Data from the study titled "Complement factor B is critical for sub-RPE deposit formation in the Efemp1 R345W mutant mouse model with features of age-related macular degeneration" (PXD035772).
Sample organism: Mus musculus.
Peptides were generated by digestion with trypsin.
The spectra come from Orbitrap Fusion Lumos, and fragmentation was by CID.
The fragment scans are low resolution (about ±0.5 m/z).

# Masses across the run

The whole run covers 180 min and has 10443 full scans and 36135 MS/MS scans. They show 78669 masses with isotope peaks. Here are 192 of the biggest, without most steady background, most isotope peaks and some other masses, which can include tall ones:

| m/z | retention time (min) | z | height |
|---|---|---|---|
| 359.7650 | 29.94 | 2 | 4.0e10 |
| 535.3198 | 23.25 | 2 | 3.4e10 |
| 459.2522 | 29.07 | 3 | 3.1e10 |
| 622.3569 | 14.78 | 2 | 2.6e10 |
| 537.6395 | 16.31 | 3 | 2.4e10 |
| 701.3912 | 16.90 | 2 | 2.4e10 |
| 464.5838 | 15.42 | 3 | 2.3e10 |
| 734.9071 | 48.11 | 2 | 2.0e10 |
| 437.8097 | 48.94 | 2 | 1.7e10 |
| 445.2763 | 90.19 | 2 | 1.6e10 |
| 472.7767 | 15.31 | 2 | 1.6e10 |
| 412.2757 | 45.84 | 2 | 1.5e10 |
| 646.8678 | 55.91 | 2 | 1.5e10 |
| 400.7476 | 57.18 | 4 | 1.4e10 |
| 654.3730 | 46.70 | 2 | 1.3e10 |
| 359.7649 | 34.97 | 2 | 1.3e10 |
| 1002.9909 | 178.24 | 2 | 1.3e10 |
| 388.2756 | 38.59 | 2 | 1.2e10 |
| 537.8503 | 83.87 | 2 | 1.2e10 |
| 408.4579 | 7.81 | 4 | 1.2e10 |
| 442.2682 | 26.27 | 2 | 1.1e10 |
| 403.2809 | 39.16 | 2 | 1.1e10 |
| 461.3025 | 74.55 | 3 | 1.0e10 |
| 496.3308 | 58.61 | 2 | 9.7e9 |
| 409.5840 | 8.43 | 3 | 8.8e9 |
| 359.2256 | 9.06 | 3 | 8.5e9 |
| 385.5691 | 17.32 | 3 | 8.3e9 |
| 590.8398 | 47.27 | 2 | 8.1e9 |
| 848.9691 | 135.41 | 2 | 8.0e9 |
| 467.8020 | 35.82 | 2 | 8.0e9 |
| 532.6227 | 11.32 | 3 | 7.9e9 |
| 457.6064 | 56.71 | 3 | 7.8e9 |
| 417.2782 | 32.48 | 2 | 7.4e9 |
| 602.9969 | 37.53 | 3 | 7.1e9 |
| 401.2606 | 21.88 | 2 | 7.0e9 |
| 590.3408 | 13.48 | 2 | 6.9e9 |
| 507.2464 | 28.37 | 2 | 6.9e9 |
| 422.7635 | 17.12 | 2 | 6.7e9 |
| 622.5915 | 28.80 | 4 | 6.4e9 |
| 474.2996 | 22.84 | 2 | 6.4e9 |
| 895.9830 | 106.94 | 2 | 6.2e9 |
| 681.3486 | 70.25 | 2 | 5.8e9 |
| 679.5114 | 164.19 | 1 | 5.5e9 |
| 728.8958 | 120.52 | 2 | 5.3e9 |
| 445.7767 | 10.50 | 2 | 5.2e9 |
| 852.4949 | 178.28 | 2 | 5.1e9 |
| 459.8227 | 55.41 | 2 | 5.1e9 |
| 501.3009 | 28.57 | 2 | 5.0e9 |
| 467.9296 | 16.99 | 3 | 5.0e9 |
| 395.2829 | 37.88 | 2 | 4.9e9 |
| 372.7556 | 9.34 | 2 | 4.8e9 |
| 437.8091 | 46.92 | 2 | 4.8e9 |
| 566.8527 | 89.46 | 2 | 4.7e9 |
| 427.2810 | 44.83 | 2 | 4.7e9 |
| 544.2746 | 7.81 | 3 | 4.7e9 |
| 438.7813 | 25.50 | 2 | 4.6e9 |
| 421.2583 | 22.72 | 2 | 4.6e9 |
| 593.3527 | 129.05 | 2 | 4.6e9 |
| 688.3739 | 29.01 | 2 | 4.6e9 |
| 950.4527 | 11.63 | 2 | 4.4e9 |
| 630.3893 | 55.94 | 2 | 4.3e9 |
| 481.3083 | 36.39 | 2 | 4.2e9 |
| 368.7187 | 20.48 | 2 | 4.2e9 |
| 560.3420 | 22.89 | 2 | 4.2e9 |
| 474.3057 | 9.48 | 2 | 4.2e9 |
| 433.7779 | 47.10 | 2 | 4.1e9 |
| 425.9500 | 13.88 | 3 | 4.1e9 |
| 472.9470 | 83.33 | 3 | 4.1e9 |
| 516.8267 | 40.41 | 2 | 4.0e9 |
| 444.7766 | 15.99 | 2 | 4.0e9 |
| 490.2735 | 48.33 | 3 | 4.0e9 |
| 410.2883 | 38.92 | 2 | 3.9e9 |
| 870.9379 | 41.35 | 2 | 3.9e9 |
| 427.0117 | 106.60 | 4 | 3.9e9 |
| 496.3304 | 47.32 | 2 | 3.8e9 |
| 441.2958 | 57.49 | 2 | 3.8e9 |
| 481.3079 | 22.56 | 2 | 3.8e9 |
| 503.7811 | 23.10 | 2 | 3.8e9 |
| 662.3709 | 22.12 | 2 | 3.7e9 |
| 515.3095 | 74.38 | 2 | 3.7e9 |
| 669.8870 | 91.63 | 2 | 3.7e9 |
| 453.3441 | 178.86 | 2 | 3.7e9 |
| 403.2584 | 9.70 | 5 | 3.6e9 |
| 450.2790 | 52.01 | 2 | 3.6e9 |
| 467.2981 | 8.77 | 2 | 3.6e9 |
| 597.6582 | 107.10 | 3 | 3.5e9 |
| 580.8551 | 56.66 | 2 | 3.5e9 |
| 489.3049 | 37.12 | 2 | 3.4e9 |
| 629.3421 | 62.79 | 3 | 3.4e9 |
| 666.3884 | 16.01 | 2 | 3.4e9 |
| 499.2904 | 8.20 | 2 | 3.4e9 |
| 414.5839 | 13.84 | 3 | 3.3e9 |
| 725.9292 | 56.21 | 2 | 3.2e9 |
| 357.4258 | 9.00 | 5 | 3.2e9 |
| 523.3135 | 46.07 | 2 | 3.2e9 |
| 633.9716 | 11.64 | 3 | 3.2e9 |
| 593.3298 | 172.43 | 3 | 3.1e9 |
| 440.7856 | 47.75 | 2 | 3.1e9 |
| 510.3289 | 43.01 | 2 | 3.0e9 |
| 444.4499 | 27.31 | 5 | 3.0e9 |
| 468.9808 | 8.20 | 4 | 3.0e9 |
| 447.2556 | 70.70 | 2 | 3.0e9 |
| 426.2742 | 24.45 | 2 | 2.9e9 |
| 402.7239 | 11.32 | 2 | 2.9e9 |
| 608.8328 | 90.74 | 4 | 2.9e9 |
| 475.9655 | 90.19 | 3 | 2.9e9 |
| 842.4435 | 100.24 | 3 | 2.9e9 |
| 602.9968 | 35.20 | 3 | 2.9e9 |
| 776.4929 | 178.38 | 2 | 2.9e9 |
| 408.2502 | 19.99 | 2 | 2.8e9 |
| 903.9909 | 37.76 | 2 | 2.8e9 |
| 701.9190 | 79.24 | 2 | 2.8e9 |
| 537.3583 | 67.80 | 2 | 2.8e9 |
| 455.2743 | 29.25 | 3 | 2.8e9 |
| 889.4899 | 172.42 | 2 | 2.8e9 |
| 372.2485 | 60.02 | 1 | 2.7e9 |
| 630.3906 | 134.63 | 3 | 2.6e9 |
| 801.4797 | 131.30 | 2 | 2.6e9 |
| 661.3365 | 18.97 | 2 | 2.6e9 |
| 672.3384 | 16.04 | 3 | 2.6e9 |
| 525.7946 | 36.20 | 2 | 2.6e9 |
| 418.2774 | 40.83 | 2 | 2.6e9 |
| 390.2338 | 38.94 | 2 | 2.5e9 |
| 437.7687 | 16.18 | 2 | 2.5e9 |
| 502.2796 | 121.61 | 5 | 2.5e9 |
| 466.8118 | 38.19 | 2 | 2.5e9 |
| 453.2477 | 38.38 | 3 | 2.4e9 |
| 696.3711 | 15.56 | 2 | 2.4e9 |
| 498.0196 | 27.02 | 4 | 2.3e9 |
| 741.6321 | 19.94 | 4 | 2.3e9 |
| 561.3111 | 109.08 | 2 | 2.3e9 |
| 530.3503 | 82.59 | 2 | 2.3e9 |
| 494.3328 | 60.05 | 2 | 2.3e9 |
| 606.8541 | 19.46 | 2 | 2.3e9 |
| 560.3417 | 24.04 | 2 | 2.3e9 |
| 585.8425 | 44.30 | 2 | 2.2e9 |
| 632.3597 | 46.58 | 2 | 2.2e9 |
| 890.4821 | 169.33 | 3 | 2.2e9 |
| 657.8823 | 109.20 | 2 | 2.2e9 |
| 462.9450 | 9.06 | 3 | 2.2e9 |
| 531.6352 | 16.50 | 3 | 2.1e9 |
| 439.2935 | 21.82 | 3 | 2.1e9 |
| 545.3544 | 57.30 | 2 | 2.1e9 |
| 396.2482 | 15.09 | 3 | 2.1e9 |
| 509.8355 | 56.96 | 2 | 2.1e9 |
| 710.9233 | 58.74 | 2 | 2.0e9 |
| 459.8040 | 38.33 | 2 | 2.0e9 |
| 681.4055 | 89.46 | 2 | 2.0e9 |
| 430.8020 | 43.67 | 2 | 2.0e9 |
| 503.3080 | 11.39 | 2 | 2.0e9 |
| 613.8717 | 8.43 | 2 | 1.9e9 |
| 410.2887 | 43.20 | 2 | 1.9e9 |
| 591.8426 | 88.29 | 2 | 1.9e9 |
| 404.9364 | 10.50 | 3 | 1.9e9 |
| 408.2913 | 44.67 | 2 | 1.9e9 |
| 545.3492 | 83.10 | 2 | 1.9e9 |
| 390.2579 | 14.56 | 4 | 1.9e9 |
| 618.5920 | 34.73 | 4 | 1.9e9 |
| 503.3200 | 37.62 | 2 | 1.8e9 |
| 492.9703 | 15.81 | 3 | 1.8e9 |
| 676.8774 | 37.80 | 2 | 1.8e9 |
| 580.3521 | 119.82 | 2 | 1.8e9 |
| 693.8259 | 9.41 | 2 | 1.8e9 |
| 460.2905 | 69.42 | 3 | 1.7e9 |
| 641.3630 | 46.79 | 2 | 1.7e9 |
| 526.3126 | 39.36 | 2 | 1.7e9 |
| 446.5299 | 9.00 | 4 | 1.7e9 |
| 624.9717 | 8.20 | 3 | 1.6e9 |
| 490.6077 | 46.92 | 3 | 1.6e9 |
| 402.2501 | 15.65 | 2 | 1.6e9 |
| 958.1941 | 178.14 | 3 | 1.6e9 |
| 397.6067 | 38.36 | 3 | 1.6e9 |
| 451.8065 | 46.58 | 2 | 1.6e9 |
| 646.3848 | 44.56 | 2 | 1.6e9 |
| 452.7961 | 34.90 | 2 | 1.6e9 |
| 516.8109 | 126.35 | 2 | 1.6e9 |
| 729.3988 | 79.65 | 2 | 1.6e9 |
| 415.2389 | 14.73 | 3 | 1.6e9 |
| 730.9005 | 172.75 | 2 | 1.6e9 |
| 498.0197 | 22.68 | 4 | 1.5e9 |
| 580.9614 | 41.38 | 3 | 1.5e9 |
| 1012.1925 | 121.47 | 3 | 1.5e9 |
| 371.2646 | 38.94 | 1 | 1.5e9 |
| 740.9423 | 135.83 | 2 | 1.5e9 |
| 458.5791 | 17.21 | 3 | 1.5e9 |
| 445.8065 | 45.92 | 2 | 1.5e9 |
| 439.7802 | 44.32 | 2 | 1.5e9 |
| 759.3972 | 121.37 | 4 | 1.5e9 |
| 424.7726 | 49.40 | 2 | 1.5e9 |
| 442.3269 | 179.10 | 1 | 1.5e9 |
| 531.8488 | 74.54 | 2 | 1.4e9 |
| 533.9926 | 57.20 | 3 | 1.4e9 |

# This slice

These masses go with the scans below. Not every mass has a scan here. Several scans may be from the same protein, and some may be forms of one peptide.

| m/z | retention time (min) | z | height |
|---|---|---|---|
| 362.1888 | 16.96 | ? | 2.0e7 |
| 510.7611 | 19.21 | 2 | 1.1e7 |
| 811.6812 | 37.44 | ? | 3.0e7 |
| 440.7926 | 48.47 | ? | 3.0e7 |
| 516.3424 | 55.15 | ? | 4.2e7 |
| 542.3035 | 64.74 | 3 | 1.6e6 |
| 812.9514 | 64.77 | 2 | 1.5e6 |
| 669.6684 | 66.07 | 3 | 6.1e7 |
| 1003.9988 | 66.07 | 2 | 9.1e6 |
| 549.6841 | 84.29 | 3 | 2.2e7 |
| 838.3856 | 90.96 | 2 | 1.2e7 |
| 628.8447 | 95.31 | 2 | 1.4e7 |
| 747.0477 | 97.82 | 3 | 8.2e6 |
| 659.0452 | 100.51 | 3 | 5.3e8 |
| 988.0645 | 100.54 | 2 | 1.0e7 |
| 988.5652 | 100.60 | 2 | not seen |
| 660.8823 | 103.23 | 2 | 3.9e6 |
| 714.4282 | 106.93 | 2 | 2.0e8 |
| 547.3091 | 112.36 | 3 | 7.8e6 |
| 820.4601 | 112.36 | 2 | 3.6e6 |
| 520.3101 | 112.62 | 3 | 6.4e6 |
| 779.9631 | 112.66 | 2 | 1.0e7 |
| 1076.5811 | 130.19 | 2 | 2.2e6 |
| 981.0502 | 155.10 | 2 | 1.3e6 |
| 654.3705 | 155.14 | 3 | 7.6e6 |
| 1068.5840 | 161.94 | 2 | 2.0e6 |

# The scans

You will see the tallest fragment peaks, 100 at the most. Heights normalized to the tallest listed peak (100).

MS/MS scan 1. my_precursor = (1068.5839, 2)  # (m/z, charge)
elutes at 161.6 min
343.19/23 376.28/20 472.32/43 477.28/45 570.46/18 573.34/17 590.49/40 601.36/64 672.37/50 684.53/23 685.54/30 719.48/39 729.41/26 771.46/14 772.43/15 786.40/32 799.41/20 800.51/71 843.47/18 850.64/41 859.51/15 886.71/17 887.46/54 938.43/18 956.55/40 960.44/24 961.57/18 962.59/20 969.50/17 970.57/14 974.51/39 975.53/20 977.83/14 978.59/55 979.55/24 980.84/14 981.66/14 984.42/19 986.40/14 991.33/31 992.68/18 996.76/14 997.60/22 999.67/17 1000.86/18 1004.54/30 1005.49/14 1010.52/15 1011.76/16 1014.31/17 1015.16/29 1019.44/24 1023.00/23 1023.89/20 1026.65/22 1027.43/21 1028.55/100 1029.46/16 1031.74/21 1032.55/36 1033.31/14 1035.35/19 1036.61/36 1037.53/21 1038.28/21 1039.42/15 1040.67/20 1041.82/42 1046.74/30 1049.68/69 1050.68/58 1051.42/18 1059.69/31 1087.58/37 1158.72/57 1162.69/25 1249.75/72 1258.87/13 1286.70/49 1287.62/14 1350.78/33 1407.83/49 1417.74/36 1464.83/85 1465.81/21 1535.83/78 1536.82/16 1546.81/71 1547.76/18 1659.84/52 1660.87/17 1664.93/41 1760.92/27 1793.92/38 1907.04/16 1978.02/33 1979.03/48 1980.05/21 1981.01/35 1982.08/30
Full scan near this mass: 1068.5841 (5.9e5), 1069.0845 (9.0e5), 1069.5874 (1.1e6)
Best hit: (tmt)-LEEAGGTSLAQMEITK(tmt) (very strong)
Source protein: Myosin, heavy chain 15 (Myh15, E9Q264)
Annotated peaks:
* 343.19 = b1
* 376.28 = y1
* 472.32 = b2
* 477.28 = y2
* 573.34 = a3
* 590.49 = y3
* 601.36 = b3
* 672.37 = b4
* 719.48 = y4
* 729.41 = b5
* 786.40 = b6
* 850.64 = y5
* 859.51 = a7
* 887.46 = b7
* 956.55 = b8-H2O
* 974.51 = b8
* 975.53 = b8 isotope
* 978.59 = y6
* 979.55 = y6 isotope
* 1049.68 = y7
* 1059.69 = parent-H2O++
* 1087.58 = b9
* 1158.72 = b10
* 1162.69 = y8
* 1249.75 = y9
* 1286.70 = b11
* 1287.62 = b11 isotope
* 1350.78 = y10
* 1407.83 = y11
* 1417.74 = b12
* 1464.83 = y12
* 1465.81 = y12 isotope
* 1535.83 = y13
* 1536.82 = y13 isotope
* 1546.81 = b13
* 1547.76 = b13 isotope
* 1659.84 = b14
* 1660.87 = b14 isotope
* 1664.93 = y14
* 1760.92 = b15
* 1793.92 = y15

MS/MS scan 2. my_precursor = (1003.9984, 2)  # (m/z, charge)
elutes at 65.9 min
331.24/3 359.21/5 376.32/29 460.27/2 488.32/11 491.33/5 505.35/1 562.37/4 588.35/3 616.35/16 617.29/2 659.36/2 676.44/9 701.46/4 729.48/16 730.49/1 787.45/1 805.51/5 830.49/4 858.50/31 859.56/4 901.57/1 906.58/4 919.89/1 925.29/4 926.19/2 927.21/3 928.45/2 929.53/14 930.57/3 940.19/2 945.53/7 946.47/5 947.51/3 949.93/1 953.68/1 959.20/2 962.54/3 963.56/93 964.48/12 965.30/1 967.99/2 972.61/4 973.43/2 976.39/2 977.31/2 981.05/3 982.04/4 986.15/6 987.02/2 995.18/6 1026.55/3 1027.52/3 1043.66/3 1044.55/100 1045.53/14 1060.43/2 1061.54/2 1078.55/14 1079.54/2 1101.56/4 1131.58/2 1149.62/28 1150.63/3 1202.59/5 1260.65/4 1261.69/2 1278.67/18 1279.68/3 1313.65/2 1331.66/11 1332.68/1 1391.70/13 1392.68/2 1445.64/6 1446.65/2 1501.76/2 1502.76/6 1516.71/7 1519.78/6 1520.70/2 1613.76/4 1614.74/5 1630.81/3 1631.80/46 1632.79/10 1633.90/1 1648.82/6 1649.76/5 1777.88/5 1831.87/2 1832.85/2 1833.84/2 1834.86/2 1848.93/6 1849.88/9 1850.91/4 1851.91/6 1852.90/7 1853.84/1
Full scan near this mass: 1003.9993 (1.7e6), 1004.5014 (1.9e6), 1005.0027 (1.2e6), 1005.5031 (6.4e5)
Best hit: (tmt)-EEQLEADGTENADK(tmt) (very strong)
Source protein: Myosin, heavy chain 15 (Myh15, E9Q264)
Annotated peaks:
* 331.24 = a1
* 376.32 = y1
* 460.27 = a2
* 488.32 = b2
* 491.33 = y2
* 562.37 = y3
* 588.35 = a3
* 616.35 = b3
* 617.29 = b3 isotope
* 676.44 = y4
* 701.46 = a4
* 729.48 = b4
* 730.49 = b4 isotope
* 805.51 = y5
* 830.49 = a5
* 858.50 = b5
* 859.56 = b5 isotope
* 906.58 = y6
* 929.53 = b6
* 930.57 = b6 isotope
* 945.53 = y7-H2O
* 963.56 = y7
* 964.48 = y7 isotope
* 995.18 = parent-H2O++
* 1026.55 = b7-H2O
* 1044.55 = b7
* 1045.53 = b7 isotope
* 1061.54 = y8-NH3
* 1078.55 = y8
* 1079.54 = y8 isotope
* 1101.56 = b8
* 1131.58 = y9-H2O
* 1149.62 = y9
* 1150.63 = y9 isotope
* 1202.59 = b9
* 1260.65 = y10-H2O
* 1278.67 = y10
* 1279.68 = y10 isotope
* 1313.65 = b10-H2O
* 1331.66 = b10
* 1332.68 = b10 isotope
* 1391.70 = y11
* 1392.68 = y11 isotope
* 1445.64 = b11
* 1446.65 = b11 isotope
* 1502.76 = y12-NH3
* 1516.71 = b12
* 1519.78 = y12
* 1520.70 = y12 isotope
* 1613.76 = b13-H2O
* 1614.74 = b13-NH3
* 1630.81 = y13-H2O
* 1631.80 = b13
* 1632.79 = b13 isotope
* 1648.82 = y13
* 1649.76 = y13 isotope

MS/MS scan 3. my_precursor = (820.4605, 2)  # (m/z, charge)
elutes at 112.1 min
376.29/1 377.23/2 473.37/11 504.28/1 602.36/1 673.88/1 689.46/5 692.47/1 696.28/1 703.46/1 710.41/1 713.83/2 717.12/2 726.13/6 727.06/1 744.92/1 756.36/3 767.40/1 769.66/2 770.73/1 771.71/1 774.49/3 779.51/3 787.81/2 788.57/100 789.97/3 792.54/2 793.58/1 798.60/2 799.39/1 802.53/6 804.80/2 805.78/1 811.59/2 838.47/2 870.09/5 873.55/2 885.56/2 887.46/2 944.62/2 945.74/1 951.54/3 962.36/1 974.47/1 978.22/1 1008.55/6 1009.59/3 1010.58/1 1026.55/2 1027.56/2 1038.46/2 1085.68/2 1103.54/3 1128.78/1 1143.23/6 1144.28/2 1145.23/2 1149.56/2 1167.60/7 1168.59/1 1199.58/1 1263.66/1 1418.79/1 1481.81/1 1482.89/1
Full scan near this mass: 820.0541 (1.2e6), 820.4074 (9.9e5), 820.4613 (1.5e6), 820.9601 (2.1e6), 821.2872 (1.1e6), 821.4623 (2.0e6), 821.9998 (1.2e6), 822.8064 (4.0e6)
Best hit: (tmt)-FATM(ox)AAISEPK(tmt) (very strong)
Source protein: Myosin, heavy chain 15 (Myh15, E9Q264)
Annotated peaks:
* 473.37 = y2
* 689.46 = y4
* 802.53 = y5
* 873.55 = y6
* 944.62 = y7
* 945.74 = y7 isotope
* 951.54 = b7
* 1149.56 = b9-H2O
* 1167.60 = b9
* 1168.59 = b9 isotope

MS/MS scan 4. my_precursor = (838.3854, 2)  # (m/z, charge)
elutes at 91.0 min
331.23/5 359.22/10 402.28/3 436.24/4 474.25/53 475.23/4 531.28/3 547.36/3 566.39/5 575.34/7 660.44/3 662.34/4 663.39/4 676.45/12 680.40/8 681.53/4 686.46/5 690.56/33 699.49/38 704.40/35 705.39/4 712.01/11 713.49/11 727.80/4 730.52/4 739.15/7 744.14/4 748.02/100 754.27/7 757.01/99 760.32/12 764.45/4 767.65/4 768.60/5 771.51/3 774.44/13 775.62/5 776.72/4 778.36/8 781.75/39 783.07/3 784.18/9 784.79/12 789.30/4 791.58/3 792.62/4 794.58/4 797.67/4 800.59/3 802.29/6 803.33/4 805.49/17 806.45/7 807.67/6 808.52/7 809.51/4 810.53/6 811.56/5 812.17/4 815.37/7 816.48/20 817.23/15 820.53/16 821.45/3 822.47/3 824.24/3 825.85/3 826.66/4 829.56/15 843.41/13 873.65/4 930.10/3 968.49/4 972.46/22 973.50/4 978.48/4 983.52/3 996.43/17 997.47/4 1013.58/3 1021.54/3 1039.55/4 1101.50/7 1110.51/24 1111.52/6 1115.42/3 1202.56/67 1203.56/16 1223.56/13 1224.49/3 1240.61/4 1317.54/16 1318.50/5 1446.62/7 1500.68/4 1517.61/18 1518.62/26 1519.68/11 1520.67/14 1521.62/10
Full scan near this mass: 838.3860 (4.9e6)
Best hit: (tmt)-EDTEEYNLRDY (very strong)
Source protein: Heterogeneous nuclear ribonucleoprotein A3 (Hnrnpa3, Q8BG05)
Annotated peaks:
* 331.23 = a1
* 359.22 = b1
* 436.24 = y3-NH3
* 474.25 = b2
* 475.23 = b2 isotope
* 547.36 = a3
* 566.39 = y4
* 575.34 = b3
* 662.34 = y5-H2O
* 663.39 = y5-NH3
* 676.45 = a4
* 680.40 = y5
* 681.53 = y5 isotope
* 686.46 = b4-H2O
* 690.56 = b9++
* 704.40 = b4
* 705.39 = b4 isotope
* 748.02 = b10++
* 815.37 = b5-H2O
* 829.56 = parent-H2O++
* 843.41 = y6
* 968.49 = a6
* 972.46 = y7
* 973.50 = y7 isotope
* 978.48 = b6-H2O
* 996.43 = b6
* 997.47 = b6 isotope
* 1101.50 = y8
* 1110.51 = b7
* 1111.52 = b7 isotope
* 1202.56 = y9
* 1203.56 = y9 isotope
* 1223.56 = b8
* 1224.49 = b8 isotope
* 1317.54 = y10
* 1318.50 = y10 isotope

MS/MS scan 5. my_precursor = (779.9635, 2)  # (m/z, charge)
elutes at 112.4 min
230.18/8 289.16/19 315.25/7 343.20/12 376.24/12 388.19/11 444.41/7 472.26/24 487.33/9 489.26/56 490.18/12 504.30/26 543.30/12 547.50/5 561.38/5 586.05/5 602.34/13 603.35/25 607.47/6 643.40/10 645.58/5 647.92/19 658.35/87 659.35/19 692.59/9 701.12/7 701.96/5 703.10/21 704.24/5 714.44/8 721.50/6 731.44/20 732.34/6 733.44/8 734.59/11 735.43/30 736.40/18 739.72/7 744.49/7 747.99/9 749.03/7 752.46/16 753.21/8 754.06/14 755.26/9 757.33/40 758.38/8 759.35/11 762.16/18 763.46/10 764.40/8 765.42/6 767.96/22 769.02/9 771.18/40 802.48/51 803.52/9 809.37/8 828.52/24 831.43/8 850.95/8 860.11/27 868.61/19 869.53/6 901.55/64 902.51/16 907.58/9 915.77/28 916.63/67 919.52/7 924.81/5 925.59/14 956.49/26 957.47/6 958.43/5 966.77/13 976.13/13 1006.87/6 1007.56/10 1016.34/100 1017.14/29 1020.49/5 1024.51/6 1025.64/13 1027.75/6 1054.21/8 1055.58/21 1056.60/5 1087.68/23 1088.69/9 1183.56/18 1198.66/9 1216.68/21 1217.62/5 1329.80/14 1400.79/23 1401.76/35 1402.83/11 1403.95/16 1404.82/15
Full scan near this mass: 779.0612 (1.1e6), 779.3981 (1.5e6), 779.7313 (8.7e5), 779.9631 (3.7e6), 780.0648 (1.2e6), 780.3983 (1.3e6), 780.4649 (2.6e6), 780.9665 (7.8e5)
Best hit: (tmt)-LEADVAQVQK(tmt) (very strong)
Source protein: Myosin, heavy chain 15 (Myh15, E9Q264)
Annotated peaks:
* 315.25 = a1
* 343.20 = b1
* 376.24 = y1
* 444.41 = a2
* 472.26 = b2
* 487.33 = y2-NH3
* 504.30 = y2
* 543.30 = b3
* 603.35 = y3
* 658.35 = b4
* 659.35 = b4 isotope
* 714.44 = y4-NH3
* 731.44 = y4
* 732.34 = y4 isotope
* 757.33 = b5
* 758.38 = b5 isotope
* 771.18 = parent-H2O++
* 802.48 = y5
* 803.52 = y5 isotope
* 828.52 = b6
* 901.55 = y6
* 902.51 = y6 isotope
* 956.49 = b7
* 957.47 = b7 isotope
* 1055.58 = b8
* 1056.60 = b8 isotope
* 1087.68 = y8
* 1088.69 = y8 isotope
* 1183.56 = b9
* 1198.66 = y9-H2O
* 1216.68 = y9
* 1217.62 = y9 isotope

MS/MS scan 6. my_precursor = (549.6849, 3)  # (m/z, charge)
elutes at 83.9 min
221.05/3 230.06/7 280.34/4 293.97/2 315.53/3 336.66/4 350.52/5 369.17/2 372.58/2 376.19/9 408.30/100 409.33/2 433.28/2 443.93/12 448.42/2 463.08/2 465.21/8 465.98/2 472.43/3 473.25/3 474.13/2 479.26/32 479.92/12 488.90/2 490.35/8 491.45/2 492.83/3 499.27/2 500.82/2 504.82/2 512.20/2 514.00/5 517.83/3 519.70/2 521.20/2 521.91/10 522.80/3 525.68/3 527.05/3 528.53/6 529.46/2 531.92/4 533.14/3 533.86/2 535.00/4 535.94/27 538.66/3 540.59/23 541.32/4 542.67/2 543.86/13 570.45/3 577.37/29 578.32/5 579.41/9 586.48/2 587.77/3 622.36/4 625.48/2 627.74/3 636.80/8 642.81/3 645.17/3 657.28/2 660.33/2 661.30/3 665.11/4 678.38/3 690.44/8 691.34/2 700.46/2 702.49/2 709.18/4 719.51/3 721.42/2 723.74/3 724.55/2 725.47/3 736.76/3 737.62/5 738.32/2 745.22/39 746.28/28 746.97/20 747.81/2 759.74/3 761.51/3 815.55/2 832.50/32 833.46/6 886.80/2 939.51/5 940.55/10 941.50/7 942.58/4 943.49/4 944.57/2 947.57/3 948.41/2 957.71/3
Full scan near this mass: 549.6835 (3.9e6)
Best hit: (tmt)-K(tmt)IDAAISNK(tmt) (very strong)
Source protein: Stromelysin-1 (Mmp3, P28862)
Annotated peaks:
* 376.19 = y1
* 408.30 = b3++
* 443.93 = b4++
* 465.21 = y7-H2O++
* 479.26 = b5++
* 490.35 = y2
* 491.45 = y2 isotope
* 521.91 = y8-H2O++
* 535.94 = b6++
* 543.86 = parent-H2O+++
* 577.37 = y3
* 578.32 = y3 isotope
* 579.41 = b7++
* 690.44 = y4
* 691.34 = y4 isotope
* 761.51 = y5
* 815.55 = b3
* 832.50 = y6
* 833.46 = y6 isotope
* 940.55 = b5-NH3
* 941.50 = b5-NH3 isotope
* 947.57 = y7
* 948.41 = y7 isotope
* 957.71 = b5

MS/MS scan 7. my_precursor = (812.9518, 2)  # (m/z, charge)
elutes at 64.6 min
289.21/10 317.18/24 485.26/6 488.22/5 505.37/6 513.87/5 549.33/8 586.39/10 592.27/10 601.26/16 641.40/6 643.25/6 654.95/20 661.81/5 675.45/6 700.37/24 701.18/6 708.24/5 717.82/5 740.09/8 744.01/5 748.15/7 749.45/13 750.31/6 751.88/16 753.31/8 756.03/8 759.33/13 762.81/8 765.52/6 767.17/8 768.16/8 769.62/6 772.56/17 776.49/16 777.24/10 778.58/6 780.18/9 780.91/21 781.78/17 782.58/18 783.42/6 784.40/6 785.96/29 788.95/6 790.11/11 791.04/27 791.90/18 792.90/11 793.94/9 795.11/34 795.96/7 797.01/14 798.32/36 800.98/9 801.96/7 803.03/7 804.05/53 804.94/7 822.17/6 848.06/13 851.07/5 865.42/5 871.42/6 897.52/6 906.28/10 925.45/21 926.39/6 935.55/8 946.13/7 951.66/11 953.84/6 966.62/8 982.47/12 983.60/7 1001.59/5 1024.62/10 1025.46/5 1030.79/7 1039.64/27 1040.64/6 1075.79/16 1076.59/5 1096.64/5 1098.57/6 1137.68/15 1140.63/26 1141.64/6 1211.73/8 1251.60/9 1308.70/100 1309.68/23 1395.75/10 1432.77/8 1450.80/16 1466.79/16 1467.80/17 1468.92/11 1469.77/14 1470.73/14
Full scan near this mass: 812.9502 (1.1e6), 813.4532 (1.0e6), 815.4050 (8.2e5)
Best hit: (tmt)-SPATGGPQVLNAQR (very strong)
Source protein: Mitotic checkpoint serine/threonine-protein kinase BUB1 beta (Bub1b, Q9Z1S0)
Annotated peaks:
* 289.21 = a1
* 317.18 = b1
* 485.26 = b3
* 488.22 = y4
* 586.39 = b4
* 601.26 = y5
* 643.25 = b5
* 654.95 = y13++
* 700.37 = b6 or y6
* 804.05 = parent-H2O++
* 897.52 = a8
* 925.45 = b8 or y8
* 982.47 = y9
* 983.60 = y9 isotope
* 1024.62 = b9
* 1025.46 = b9 isotope
* 1039.64 = y10
* 1040.64 = y10 isotope
* 1137.68 = b10
* 1140.63 = y11
* 1141.64 = y11 isotope
* 1211.73 = y12
* 1251.60 = b11
* 1308.70 = y13
* 1309.68 = y13 isotope
* 1432.77 = b13-H2O
* 1450.80 = b13

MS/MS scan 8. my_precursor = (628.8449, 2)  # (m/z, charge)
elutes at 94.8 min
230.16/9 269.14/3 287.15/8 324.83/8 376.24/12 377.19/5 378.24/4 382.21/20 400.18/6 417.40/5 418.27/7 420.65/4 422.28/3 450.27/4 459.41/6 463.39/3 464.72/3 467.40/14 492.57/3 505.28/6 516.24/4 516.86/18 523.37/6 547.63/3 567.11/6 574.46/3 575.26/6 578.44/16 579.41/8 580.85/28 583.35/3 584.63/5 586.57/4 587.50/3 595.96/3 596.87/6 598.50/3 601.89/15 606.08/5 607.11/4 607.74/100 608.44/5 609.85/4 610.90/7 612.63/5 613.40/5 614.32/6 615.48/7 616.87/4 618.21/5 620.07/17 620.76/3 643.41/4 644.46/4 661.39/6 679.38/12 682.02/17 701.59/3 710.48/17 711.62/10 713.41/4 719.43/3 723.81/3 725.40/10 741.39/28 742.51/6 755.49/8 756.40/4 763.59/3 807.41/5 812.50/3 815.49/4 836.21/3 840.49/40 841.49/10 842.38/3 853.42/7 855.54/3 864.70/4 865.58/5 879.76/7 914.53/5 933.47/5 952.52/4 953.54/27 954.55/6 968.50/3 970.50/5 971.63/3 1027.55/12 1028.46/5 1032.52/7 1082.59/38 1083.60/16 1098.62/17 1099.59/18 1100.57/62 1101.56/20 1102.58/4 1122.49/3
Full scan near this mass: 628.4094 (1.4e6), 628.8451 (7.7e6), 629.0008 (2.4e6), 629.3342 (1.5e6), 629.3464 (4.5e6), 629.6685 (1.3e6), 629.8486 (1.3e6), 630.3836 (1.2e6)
Best hit: (tmt)-GYQYVLER (very strong)
Source protein: Beta-crystallin A2 (Cryba2, Q9JJV1)
Annotated peaks:
* 400.18 = y3-NH3
* 417.40 = y3
* 422.28 = a2
* 450.27 = b2
* 516.24 = y4
* 578.44 = b3
* 579.41 = b3 isotope
* 620.07 = parent-H2O++
* 661.39 = y5-H2O
* 679.38 = y5
* 713.41 = a4
* 741.39 = b4
* 742.51 = b4 isotope
* 807.41 = y6
* 812.50 = a5
* 840.49 = b5
* 841.49 = b5 isotope
* 952.52 = y7-H2O
* 953.54 = b6
* 954.55 = b6 isotope
* 970.50 = y7
* 971.63 = y7 isotope
* 1082.59 = b7
* 1083.60 = b7 isotope

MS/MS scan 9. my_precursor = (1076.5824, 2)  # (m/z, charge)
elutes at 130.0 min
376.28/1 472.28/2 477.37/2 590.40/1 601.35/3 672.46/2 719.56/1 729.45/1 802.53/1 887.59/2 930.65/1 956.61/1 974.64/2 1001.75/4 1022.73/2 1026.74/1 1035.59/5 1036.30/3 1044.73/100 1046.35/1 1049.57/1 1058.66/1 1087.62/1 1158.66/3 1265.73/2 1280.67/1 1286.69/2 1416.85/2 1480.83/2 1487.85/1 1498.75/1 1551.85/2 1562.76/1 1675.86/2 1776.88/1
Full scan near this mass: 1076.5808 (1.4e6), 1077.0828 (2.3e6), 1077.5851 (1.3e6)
Relative to scan 1, the neutral mass is about 16.00 Da heavier. Recurring here: that scan's b4, b5, b9, b10, b11, y1, y2 and y3. Shifted by that mass: scan 1's b13 to 1562.76, b14 to 1675.86, b15 to 1776.88.
Best hit: (tmt)-LEEAGGTSLAQM(ox)EITK(tmt) (very strong)
Source protein: Myosin, heavy chain 15 (Myh15, E9Q264)
Annotated peaks:
* 376.28 = y1
* 477.37 = y2
* 590.40 = y3
* 601.35 = b3
* 672.46 = b4
* 729.45 = b5
* 1087.62 = b9
* 1158.66 = b10
* 1286.69 = b11
* 1562.76 = b13
* 1675.86 = b14
* 1776.88 = b15

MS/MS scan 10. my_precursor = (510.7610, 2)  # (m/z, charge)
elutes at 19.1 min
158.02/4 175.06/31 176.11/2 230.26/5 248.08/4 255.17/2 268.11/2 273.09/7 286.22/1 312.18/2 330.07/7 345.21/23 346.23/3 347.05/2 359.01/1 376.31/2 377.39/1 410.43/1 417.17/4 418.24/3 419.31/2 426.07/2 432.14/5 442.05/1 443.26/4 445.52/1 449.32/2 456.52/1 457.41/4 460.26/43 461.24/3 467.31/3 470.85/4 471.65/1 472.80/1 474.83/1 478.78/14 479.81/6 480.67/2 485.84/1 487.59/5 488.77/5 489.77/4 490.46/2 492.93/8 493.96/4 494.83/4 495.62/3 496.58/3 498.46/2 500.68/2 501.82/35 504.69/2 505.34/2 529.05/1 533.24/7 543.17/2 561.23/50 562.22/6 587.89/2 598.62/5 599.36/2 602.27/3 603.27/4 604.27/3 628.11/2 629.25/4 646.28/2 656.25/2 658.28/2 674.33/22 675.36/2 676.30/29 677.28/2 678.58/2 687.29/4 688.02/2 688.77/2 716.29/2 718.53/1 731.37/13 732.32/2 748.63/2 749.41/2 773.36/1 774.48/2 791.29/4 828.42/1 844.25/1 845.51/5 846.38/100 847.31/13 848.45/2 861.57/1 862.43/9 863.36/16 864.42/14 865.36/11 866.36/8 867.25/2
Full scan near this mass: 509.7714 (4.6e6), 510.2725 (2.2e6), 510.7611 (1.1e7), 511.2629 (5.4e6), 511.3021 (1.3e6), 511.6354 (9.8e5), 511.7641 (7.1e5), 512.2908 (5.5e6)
Best hit: (tmt)-DSELGDR (strong)
Source protein: Structural maintenance of chromosomes flexible hinge domain-containing protein 1 (Smchd1, Q6P5D8)
Annotated peaks:
* 158.02 = y1-NH3
* 175.06 = y1
* 273.09 = y2-NH3
* 330.07 = y3-NH3
* 345.21 = b1
* 432.14 = b2
* 443.26 = y4-NH3
* 460.26 = y4
* 461.24 = y4 isotope
* 501.82 = parent-H2O++
* 533.24 = a3
* 543.17 = b3-H2O
* 561.23 = b3
* 562.22 = b3 isotope
* 656.25 = b4-H2O
* 658.28 = y6-H2O
* 674.33 = b4
* 675.36 = b4 isotope
* 676.30 = y6
* 677.28 = y6 isotope
* 731.37 = b5
* 732.32 = b5 isotope
* 846.38 = b6
* 847.31 = b6 isotope

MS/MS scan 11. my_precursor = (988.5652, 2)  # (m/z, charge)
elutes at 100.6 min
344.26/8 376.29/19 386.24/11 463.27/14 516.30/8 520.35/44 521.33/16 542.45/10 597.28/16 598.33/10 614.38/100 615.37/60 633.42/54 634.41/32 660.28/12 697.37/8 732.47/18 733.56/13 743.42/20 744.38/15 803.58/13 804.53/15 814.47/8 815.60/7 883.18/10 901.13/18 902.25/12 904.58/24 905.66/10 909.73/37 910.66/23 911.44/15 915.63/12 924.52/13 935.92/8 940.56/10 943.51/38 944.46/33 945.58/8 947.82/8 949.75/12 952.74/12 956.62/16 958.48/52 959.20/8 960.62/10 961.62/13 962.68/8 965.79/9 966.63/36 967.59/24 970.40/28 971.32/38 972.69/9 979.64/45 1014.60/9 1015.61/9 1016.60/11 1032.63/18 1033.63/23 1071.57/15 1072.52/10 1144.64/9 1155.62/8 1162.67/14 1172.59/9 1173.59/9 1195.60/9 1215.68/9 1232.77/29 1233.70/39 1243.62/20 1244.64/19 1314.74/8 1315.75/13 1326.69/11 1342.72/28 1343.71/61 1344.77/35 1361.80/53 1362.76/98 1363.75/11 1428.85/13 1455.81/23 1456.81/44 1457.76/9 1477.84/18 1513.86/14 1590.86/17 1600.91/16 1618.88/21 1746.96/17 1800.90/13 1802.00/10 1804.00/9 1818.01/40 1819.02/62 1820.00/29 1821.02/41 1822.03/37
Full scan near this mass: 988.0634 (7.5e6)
Best hit: (tmt)-RLDEAEQTAVLGSK(tmt) via the M+1 peak (weak); else (tmt)-RLDEAEQ(deam)TAVLGSK(tmt) (weak)
Source protein: Myosin, heavy chain 15 (Myh15, E9Q264)
Annotated peaks (first sequence):
* 376.29 = y1
* 386.24 = b1
* 463.27 = y2
* 520.35 = y3
* 521.33 = y3 isotope
* 597.28 = b3-NH3
* 614.38 = b3
* 633.42 = y4
* 732.47 = y5
* 743.42 = b4
* 803.58 = y6
* 814.47 = b5
* 904.58 = y7
* 905.66 = y7 isotope
* 943.51 = b6
* 1014.60 = y8-H2O
* 1015.61 = y8-NH3
* 1032.63 = y8
* 1071.57 = b7
* 1072.52 = b7 isotope
* 1144.64 = y9-NH3 or a8
* 1155.62 = b8-NH3
* 1172.59 = b8
* 1215.68 = y10-NH3 or a9
* 1232.77 = y10
* 1243.62 = b9
* 1244.64 = b9 isotope
* 1314.74 = a10
* 1342.72 = b10
* 1361.80 = y11
* 1455.81 = b11

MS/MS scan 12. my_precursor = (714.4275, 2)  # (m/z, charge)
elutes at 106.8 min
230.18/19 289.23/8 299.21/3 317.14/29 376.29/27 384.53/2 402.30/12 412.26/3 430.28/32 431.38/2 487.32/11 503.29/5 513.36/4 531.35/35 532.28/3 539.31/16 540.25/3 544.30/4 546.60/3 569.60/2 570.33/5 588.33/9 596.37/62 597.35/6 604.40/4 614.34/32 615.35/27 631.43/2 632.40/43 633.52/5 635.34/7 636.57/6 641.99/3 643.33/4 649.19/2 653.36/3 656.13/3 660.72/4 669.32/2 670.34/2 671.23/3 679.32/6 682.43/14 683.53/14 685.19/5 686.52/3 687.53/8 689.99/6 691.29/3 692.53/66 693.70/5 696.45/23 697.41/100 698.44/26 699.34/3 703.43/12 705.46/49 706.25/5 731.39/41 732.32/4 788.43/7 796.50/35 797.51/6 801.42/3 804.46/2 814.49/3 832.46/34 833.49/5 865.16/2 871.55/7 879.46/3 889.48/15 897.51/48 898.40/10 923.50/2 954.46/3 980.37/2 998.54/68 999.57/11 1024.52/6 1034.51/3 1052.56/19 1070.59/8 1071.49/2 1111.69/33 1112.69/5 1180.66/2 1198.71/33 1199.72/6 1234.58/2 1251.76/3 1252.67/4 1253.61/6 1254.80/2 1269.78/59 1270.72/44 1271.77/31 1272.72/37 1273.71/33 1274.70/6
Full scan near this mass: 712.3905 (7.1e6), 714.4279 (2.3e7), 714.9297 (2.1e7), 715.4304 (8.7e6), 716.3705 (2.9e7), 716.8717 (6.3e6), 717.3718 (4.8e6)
Best hit: (tmt)-SLTTVTGYK(tmt) (very strong)
Source protein: Odorant-binding protein 1b (Obp1b, A2AEP0)
Annotated peaks:
* 289.23 = a1
* 317.14 = b1
* 376.29 = y1
* 402.30 = a2
* 412.26 = b2-H2O
* 430.28 = b2
* 431.38 = b2 isotope
* 503.29 = a3
* 513.36 = b3-H2O
* 531.35 = b3
* 532.28 = b3 isotope
* 539.31 = y2
* 540.25 = y2 isotope
* 596.37 = y3
* 597.35 = y3 isotope
* 604.40 = a4
* 614.34 = b4-H2O
* 632.40 = b4
* 633.52 = b4 isotope
* 679.32 = y4-H2O
* 697.41 = y4
* 698.44 = y4 isotope
* 703.43 = a5
* 705.46 = parent-H2O++
* 731.39 = b5
* 732.32 = b5 isotope
* 796.50 = y5
* 797.51 = y5 isotope
* 804.46 = a6
* 814.49 = b6-H2O
* 832.46 = b6
* 833.49 = b6 isotope
* 871.55 = b7-H2O
* 879.46 = y6-H2O
* 889.48 = b7
* 897.51 = y6
* 898.40 = y6 isotope
* 998.54 = y7
* 999.57 = y7 isotope
* 1034.51 = b8-H2O
* 1052.56 = b8
* 1111.69 = y8
* 1112.69 = y8 isotope

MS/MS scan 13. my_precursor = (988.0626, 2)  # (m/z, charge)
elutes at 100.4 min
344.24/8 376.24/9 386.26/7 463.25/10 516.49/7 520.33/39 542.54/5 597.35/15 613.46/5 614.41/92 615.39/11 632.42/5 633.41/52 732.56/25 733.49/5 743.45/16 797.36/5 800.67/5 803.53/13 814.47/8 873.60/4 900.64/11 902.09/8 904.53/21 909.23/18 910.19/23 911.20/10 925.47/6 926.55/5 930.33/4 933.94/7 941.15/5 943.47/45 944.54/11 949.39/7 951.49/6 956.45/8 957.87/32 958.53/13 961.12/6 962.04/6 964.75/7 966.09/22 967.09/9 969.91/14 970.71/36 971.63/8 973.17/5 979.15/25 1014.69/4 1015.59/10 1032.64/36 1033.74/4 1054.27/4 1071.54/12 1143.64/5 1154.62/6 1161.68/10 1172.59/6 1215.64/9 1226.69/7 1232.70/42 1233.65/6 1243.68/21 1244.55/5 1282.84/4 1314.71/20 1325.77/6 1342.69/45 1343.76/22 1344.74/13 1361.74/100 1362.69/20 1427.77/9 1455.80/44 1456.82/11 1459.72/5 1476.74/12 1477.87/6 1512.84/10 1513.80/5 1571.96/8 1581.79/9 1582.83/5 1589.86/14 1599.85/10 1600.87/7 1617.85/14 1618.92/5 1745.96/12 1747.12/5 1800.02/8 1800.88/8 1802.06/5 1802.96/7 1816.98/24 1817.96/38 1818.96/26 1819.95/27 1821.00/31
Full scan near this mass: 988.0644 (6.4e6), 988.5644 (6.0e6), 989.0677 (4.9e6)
Best hit: (tmt)-RLDEAEQTAVLGSK(tmt) (very strong)
Source protein: Myosin, heavy chain 15 (Myh15, E9Q264)
Annotated peaks:
* 376.24 = y1
* 386.26 = b1
* 463.25 = y2
* 520.33 = y3
* 597.35 = b3-NH3
* 614.41 = b3
* 633.41 = y4
* 732.56 = y5
* 733.49 = y5 isotope
* 743.45 = b4
* 797.36 = b5-NH3
* 803.53 = y6
* 814.47 = b5
* 904.53 = y7
* 925.47 = b6-H2O
* 943.47 = b6
* 944.54 = b6 isotope
* 979.15 = parent-H2O++
* 1014.69 = y8-H2O
* 1015.59 = y8-NH3
* 1032.64 = y8
* 1033.74 = y8 isotope
* 1071.54 = b7
* 1143.64 = y9-H2O
* 1154.62 = b8-H2O
* 1161.68 = y9
* 1172.59 = b8
* 1215.64 = y10-NH3 or a9
* 1226.69 = b9-NH3
* 1232.70 = y10
* 1233.65 = y10 isotope
* 1243.68 = b9
* 1244.55 = b9 isotope
* 1314.71 = a10
* 1325.77 = b10-NH3
* 1342.69 = b10
* 1361.74 = y11
* 1362.69 = y11 isotope
* 1427.77 = a11
* 1455.80 = b11
* 1456.82 = b11 isotope
* 1459.72 = y12-NH3
* 1476.74 = y12
* 1477.87 = y12 isotope
* 1512.84 = b12
* 1513.80 = b12 isotope
* 1581.79 = b13-H2O
* 1589.86 = y13
* 1599.85 = b13
* 1600.87 = b13 isotope

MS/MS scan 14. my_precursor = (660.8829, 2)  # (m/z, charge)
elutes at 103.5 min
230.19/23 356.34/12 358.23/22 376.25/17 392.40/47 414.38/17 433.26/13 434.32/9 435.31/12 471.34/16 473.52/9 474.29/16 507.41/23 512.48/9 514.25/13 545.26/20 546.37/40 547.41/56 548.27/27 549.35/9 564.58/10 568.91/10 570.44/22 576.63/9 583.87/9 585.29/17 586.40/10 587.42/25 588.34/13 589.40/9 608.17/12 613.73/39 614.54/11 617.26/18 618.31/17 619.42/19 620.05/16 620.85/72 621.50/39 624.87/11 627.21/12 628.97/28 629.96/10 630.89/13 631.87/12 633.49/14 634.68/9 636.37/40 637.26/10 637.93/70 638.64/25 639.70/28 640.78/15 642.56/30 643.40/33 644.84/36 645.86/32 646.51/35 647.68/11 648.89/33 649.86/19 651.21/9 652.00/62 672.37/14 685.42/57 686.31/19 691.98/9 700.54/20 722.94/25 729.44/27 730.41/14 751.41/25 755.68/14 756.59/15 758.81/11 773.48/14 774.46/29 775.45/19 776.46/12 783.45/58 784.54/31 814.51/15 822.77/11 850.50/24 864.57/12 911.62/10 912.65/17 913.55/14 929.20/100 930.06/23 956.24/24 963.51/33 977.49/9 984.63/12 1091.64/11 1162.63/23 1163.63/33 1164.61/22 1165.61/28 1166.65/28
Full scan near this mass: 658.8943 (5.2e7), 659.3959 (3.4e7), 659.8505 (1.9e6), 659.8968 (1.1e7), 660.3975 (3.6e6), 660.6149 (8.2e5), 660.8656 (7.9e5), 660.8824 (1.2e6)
Best hit: (tmt)-QLVDEMK(tmt) (strong)
Source protein: Structural maintenance of chromosomes flexible hinge domain-containing protein 1 (Smchd1, Q6P5D8)
Annotated peaks:
* 358.23 = b1
* 376.25 = y1
* 471.34 = b2
* 507.41 = y2
* 570.44 = b3
* 636.37 = y3
* 637.26 = y3 isotope
* 652.00 = parent-H2O++
* 685.42 = b4
* 686.31 = b4 isotope
* 751.41 = y4
* 814.51 = b5
* 850.50 = y5
* 963.51 = y6

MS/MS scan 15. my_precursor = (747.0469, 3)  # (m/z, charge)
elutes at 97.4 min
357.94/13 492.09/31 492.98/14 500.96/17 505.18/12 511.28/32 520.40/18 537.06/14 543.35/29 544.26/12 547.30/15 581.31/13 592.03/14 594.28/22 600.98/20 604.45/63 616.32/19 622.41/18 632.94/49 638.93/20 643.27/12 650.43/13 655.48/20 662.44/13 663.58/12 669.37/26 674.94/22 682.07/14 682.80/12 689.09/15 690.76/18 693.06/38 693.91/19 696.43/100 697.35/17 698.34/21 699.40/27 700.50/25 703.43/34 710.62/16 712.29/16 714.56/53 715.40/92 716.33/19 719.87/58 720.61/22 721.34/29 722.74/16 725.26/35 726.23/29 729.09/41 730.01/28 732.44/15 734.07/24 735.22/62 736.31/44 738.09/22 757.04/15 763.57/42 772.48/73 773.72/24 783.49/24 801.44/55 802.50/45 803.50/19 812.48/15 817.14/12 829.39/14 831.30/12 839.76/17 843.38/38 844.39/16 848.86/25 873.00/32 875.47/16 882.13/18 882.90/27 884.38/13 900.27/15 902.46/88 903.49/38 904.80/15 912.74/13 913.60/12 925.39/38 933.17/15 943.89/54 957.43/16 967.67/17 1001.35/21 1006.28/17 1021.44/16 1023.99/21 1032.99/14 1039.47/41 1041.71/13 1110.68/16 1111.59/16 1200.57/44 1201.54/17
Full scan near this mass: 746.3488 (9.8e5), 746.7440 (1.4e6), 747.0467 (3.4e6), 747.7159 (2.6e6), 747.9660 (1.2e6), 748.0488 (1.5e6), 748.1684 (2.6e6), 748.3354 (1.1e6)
Best hit: (tmt)-TYSDFGTQAHTGQLQSIR (very strong)
Source protein: Beta-crystallin A2 (Cryba2, Q9JJV1)
Annotated peaks:
* 520.40 = y9++
* 581.31 = b3
* 600.98 = b9++
* 616.32 = y5
* 669.37 = b10++
* 696.43 = b4
* 697.35 = b4 isotope
* 719.87 = b11++
* 772.48 = y14++
* 801.44 = y7
* 812.48 = b13++
* 843.38 = b5
* 844.39 = b5 isotope
* 902.46 = y8
* 903.49 = y8 isotope
* 933.17 = b15++
* 1032.99 = b17++
* 1039.47 = y9
* 1110.68 = y10
* 1200.57 = b9
* 1201.54 = b9 isotope

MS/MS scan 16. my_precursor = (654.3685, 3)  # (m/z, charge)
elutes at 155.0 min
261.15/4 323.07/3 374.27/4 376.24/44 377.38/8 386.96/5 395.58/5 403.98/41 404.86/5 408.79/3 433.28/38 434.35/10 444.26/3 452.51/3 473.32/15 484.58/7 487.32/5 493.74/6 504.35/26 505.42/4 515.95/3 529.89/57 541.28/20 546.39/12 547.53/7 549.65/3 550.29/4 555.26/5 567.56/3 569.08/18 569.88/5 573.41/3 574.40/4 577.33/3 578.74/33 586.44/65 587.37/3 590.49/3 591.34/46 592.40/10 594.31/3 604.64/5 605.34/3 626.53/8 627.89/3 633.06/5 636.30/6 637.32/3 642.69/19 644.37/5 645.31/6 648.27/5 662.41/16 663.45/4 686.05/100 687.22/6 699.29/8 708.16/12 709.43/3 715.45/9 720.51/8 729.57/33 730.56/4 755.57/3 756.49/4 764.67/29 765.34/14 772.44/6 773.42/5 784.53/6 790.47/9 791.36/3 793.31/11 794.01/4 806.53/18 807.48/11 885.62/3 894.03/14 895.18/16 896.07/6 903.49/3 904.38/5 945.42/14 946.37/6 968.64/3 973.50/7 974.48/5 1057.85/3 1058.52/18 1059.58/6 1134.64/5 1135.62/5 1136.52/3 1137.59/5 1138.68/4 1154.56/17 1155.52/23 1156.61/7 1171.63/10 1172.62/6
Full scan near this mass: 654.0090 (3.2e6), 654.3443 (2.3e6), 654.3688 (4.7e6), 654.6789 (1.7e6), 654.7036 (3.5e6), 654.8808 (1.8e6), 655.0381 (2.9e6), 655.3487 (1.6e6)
Best hit: (tmt)-LDETQELLQASQK(tmt) (very strong)
Source protein: Myosin, heavy chain 15 (Myh15, E9Q264)
Annotated peaks:
* 376.24 = y1
* 377.38 = y1 isotope
* 473.32 = b6++
* 487.32 = y2-NH3
* 504.35 = y2
* 505.42 = y2 isotope
* 529.89 = b7++
* 586.44 = b8++
* 591.34 = y3
* 592.40 = y3 isotope
* 644.37 = y4-H2O
* 645.31 = y4-NH3
* 662.41 = y4
* 663.45 = y4 isotope
* 686.05 = b10++
* 729.57 = b11++
* 772.44 = y5-H2O
* 790.47 = y5
* 791.36 = y5 isotope
* 793.31 = b12++
* 903.49 = y6
* 945.42 = b6
* 946.37 = b6 isotope
* 1058.52 = b7
* 1059.58 = b7 isotope
* 1154.56 = b8-NH3
* 1171.63 = b8
* 1172.62 = b8 isotope

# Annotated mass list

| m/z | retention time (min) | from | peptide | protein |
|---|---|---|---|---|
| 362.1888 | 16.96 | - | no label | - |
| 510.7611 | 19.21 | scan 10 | (tmt)-DSELGDR | Smchd1 |
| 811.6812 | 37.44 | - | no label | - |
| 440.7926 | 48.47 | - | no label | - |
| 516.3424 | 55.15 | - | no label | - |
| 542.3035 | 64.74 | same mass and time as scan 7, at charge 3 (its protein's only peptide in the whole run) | (tmt)-SPATGGPQVLNAQR | Bub1b (rests on one peptide) |
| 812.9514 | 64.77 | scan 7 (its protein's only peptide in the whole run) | (tmt)-SPATGGPQVLNAQR | Bub1b (rests on one peptide) |
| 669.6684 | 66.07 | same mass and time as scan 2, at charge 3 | (tmt)-EEQLEADGTENADK(tmt) | Myh15 |
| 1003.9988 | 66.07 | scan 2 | (tmt)-EEQLEADGTENADK(tmt) | Myh15 |
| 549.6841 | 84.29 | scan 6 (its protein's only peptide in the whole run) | (tmt)-K(tmt)IDAAISNK(tmt) | Mmp3 (rests on one peptide) |
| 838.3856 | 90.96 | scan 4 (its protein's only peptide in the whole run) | (tmt)-EDTEEYNLRDY | Hnrnpa3 (rests on one peptide) |
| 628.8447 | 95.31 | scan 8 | (tmt)-GYQYVLER | Cryba2 |
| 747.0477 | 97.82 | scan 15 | (tmt)-TYSDFGTQAHTGQLQSIR | Cryba2 |
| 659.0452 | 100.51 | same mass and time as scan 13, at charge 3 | (tmt)-RLDEAEQTAVLGSK(tmt) | Myh15 |
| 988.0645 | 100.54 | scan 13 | (tmt)-RLDEAEQTAVLGSK(tmt) | Myh15 |
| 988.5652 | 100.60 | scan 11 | (tmt)-RLDEAEQTAVLGSK(tmt) via the M+1 peak (uncertain) | Myh15 |
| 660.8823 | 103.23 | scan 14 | (tmt)-QLVDEMK(tmt) | Smchd1 |
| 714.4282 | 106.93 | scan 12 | (tmt)-SLTTVTGYK(tmt) | Obp1b |
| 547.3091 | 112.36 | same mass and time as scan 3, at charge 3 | (tmt)-FATM(ox)AAISEPK(tmt) | Myh15 |
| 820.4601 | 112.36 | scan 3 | (tmt)-FATM(ox)AAISEPK(tmt) | Myh15 |
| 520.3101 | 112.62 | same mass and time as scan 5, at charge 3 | (tmt)-LEADVAQVQK(tmt) | Myh15 |
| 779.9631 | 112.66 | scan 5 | (tmt)-LEADVAQVQK(tmt) | Myh15 |
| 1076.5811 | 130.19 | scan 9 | (tmt)-LEEAGGTSLAQM(ox)EITK(tmt) | Myh15 |
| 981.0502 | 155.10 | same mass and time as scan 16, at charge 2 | (tmt)-LDETQELLQASQK(tmt) | Myh15 |
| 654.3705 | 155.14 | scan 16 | (tmt)-LDETQELLQASQK(tmt) | Myh15 |
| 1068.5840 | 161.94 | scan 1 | (tmt)-LEEAGGTSLAQMEITK(tmt) | Myh15 |

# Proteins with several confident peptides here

- Scans 1, 2, 3, 5, 9, 11, 13 and 16: 6 peptides of Myosin, heavy chain 15 (Myh15, E9Q264). These scans cover residues 192-202, 361-374, 1141-1156, 1451-1463, 1721-1730 and 1787-1800 of its 1925 residues.
- Scans 8 and 15: 2 peptides of Beta-crystallin A2 (Cryba2, Q9JJV1). These scans cover residues 160-167 and 176-193 of its 197 residues.
- Scans 10 and 14: 2 peptides of Structural maintenance of chromosomes flexible hinge domain-containing protein 1 (Smchd1, Q6P5D8). These scans cover residues 37-43 and 1650-1656 of its 2007 residues.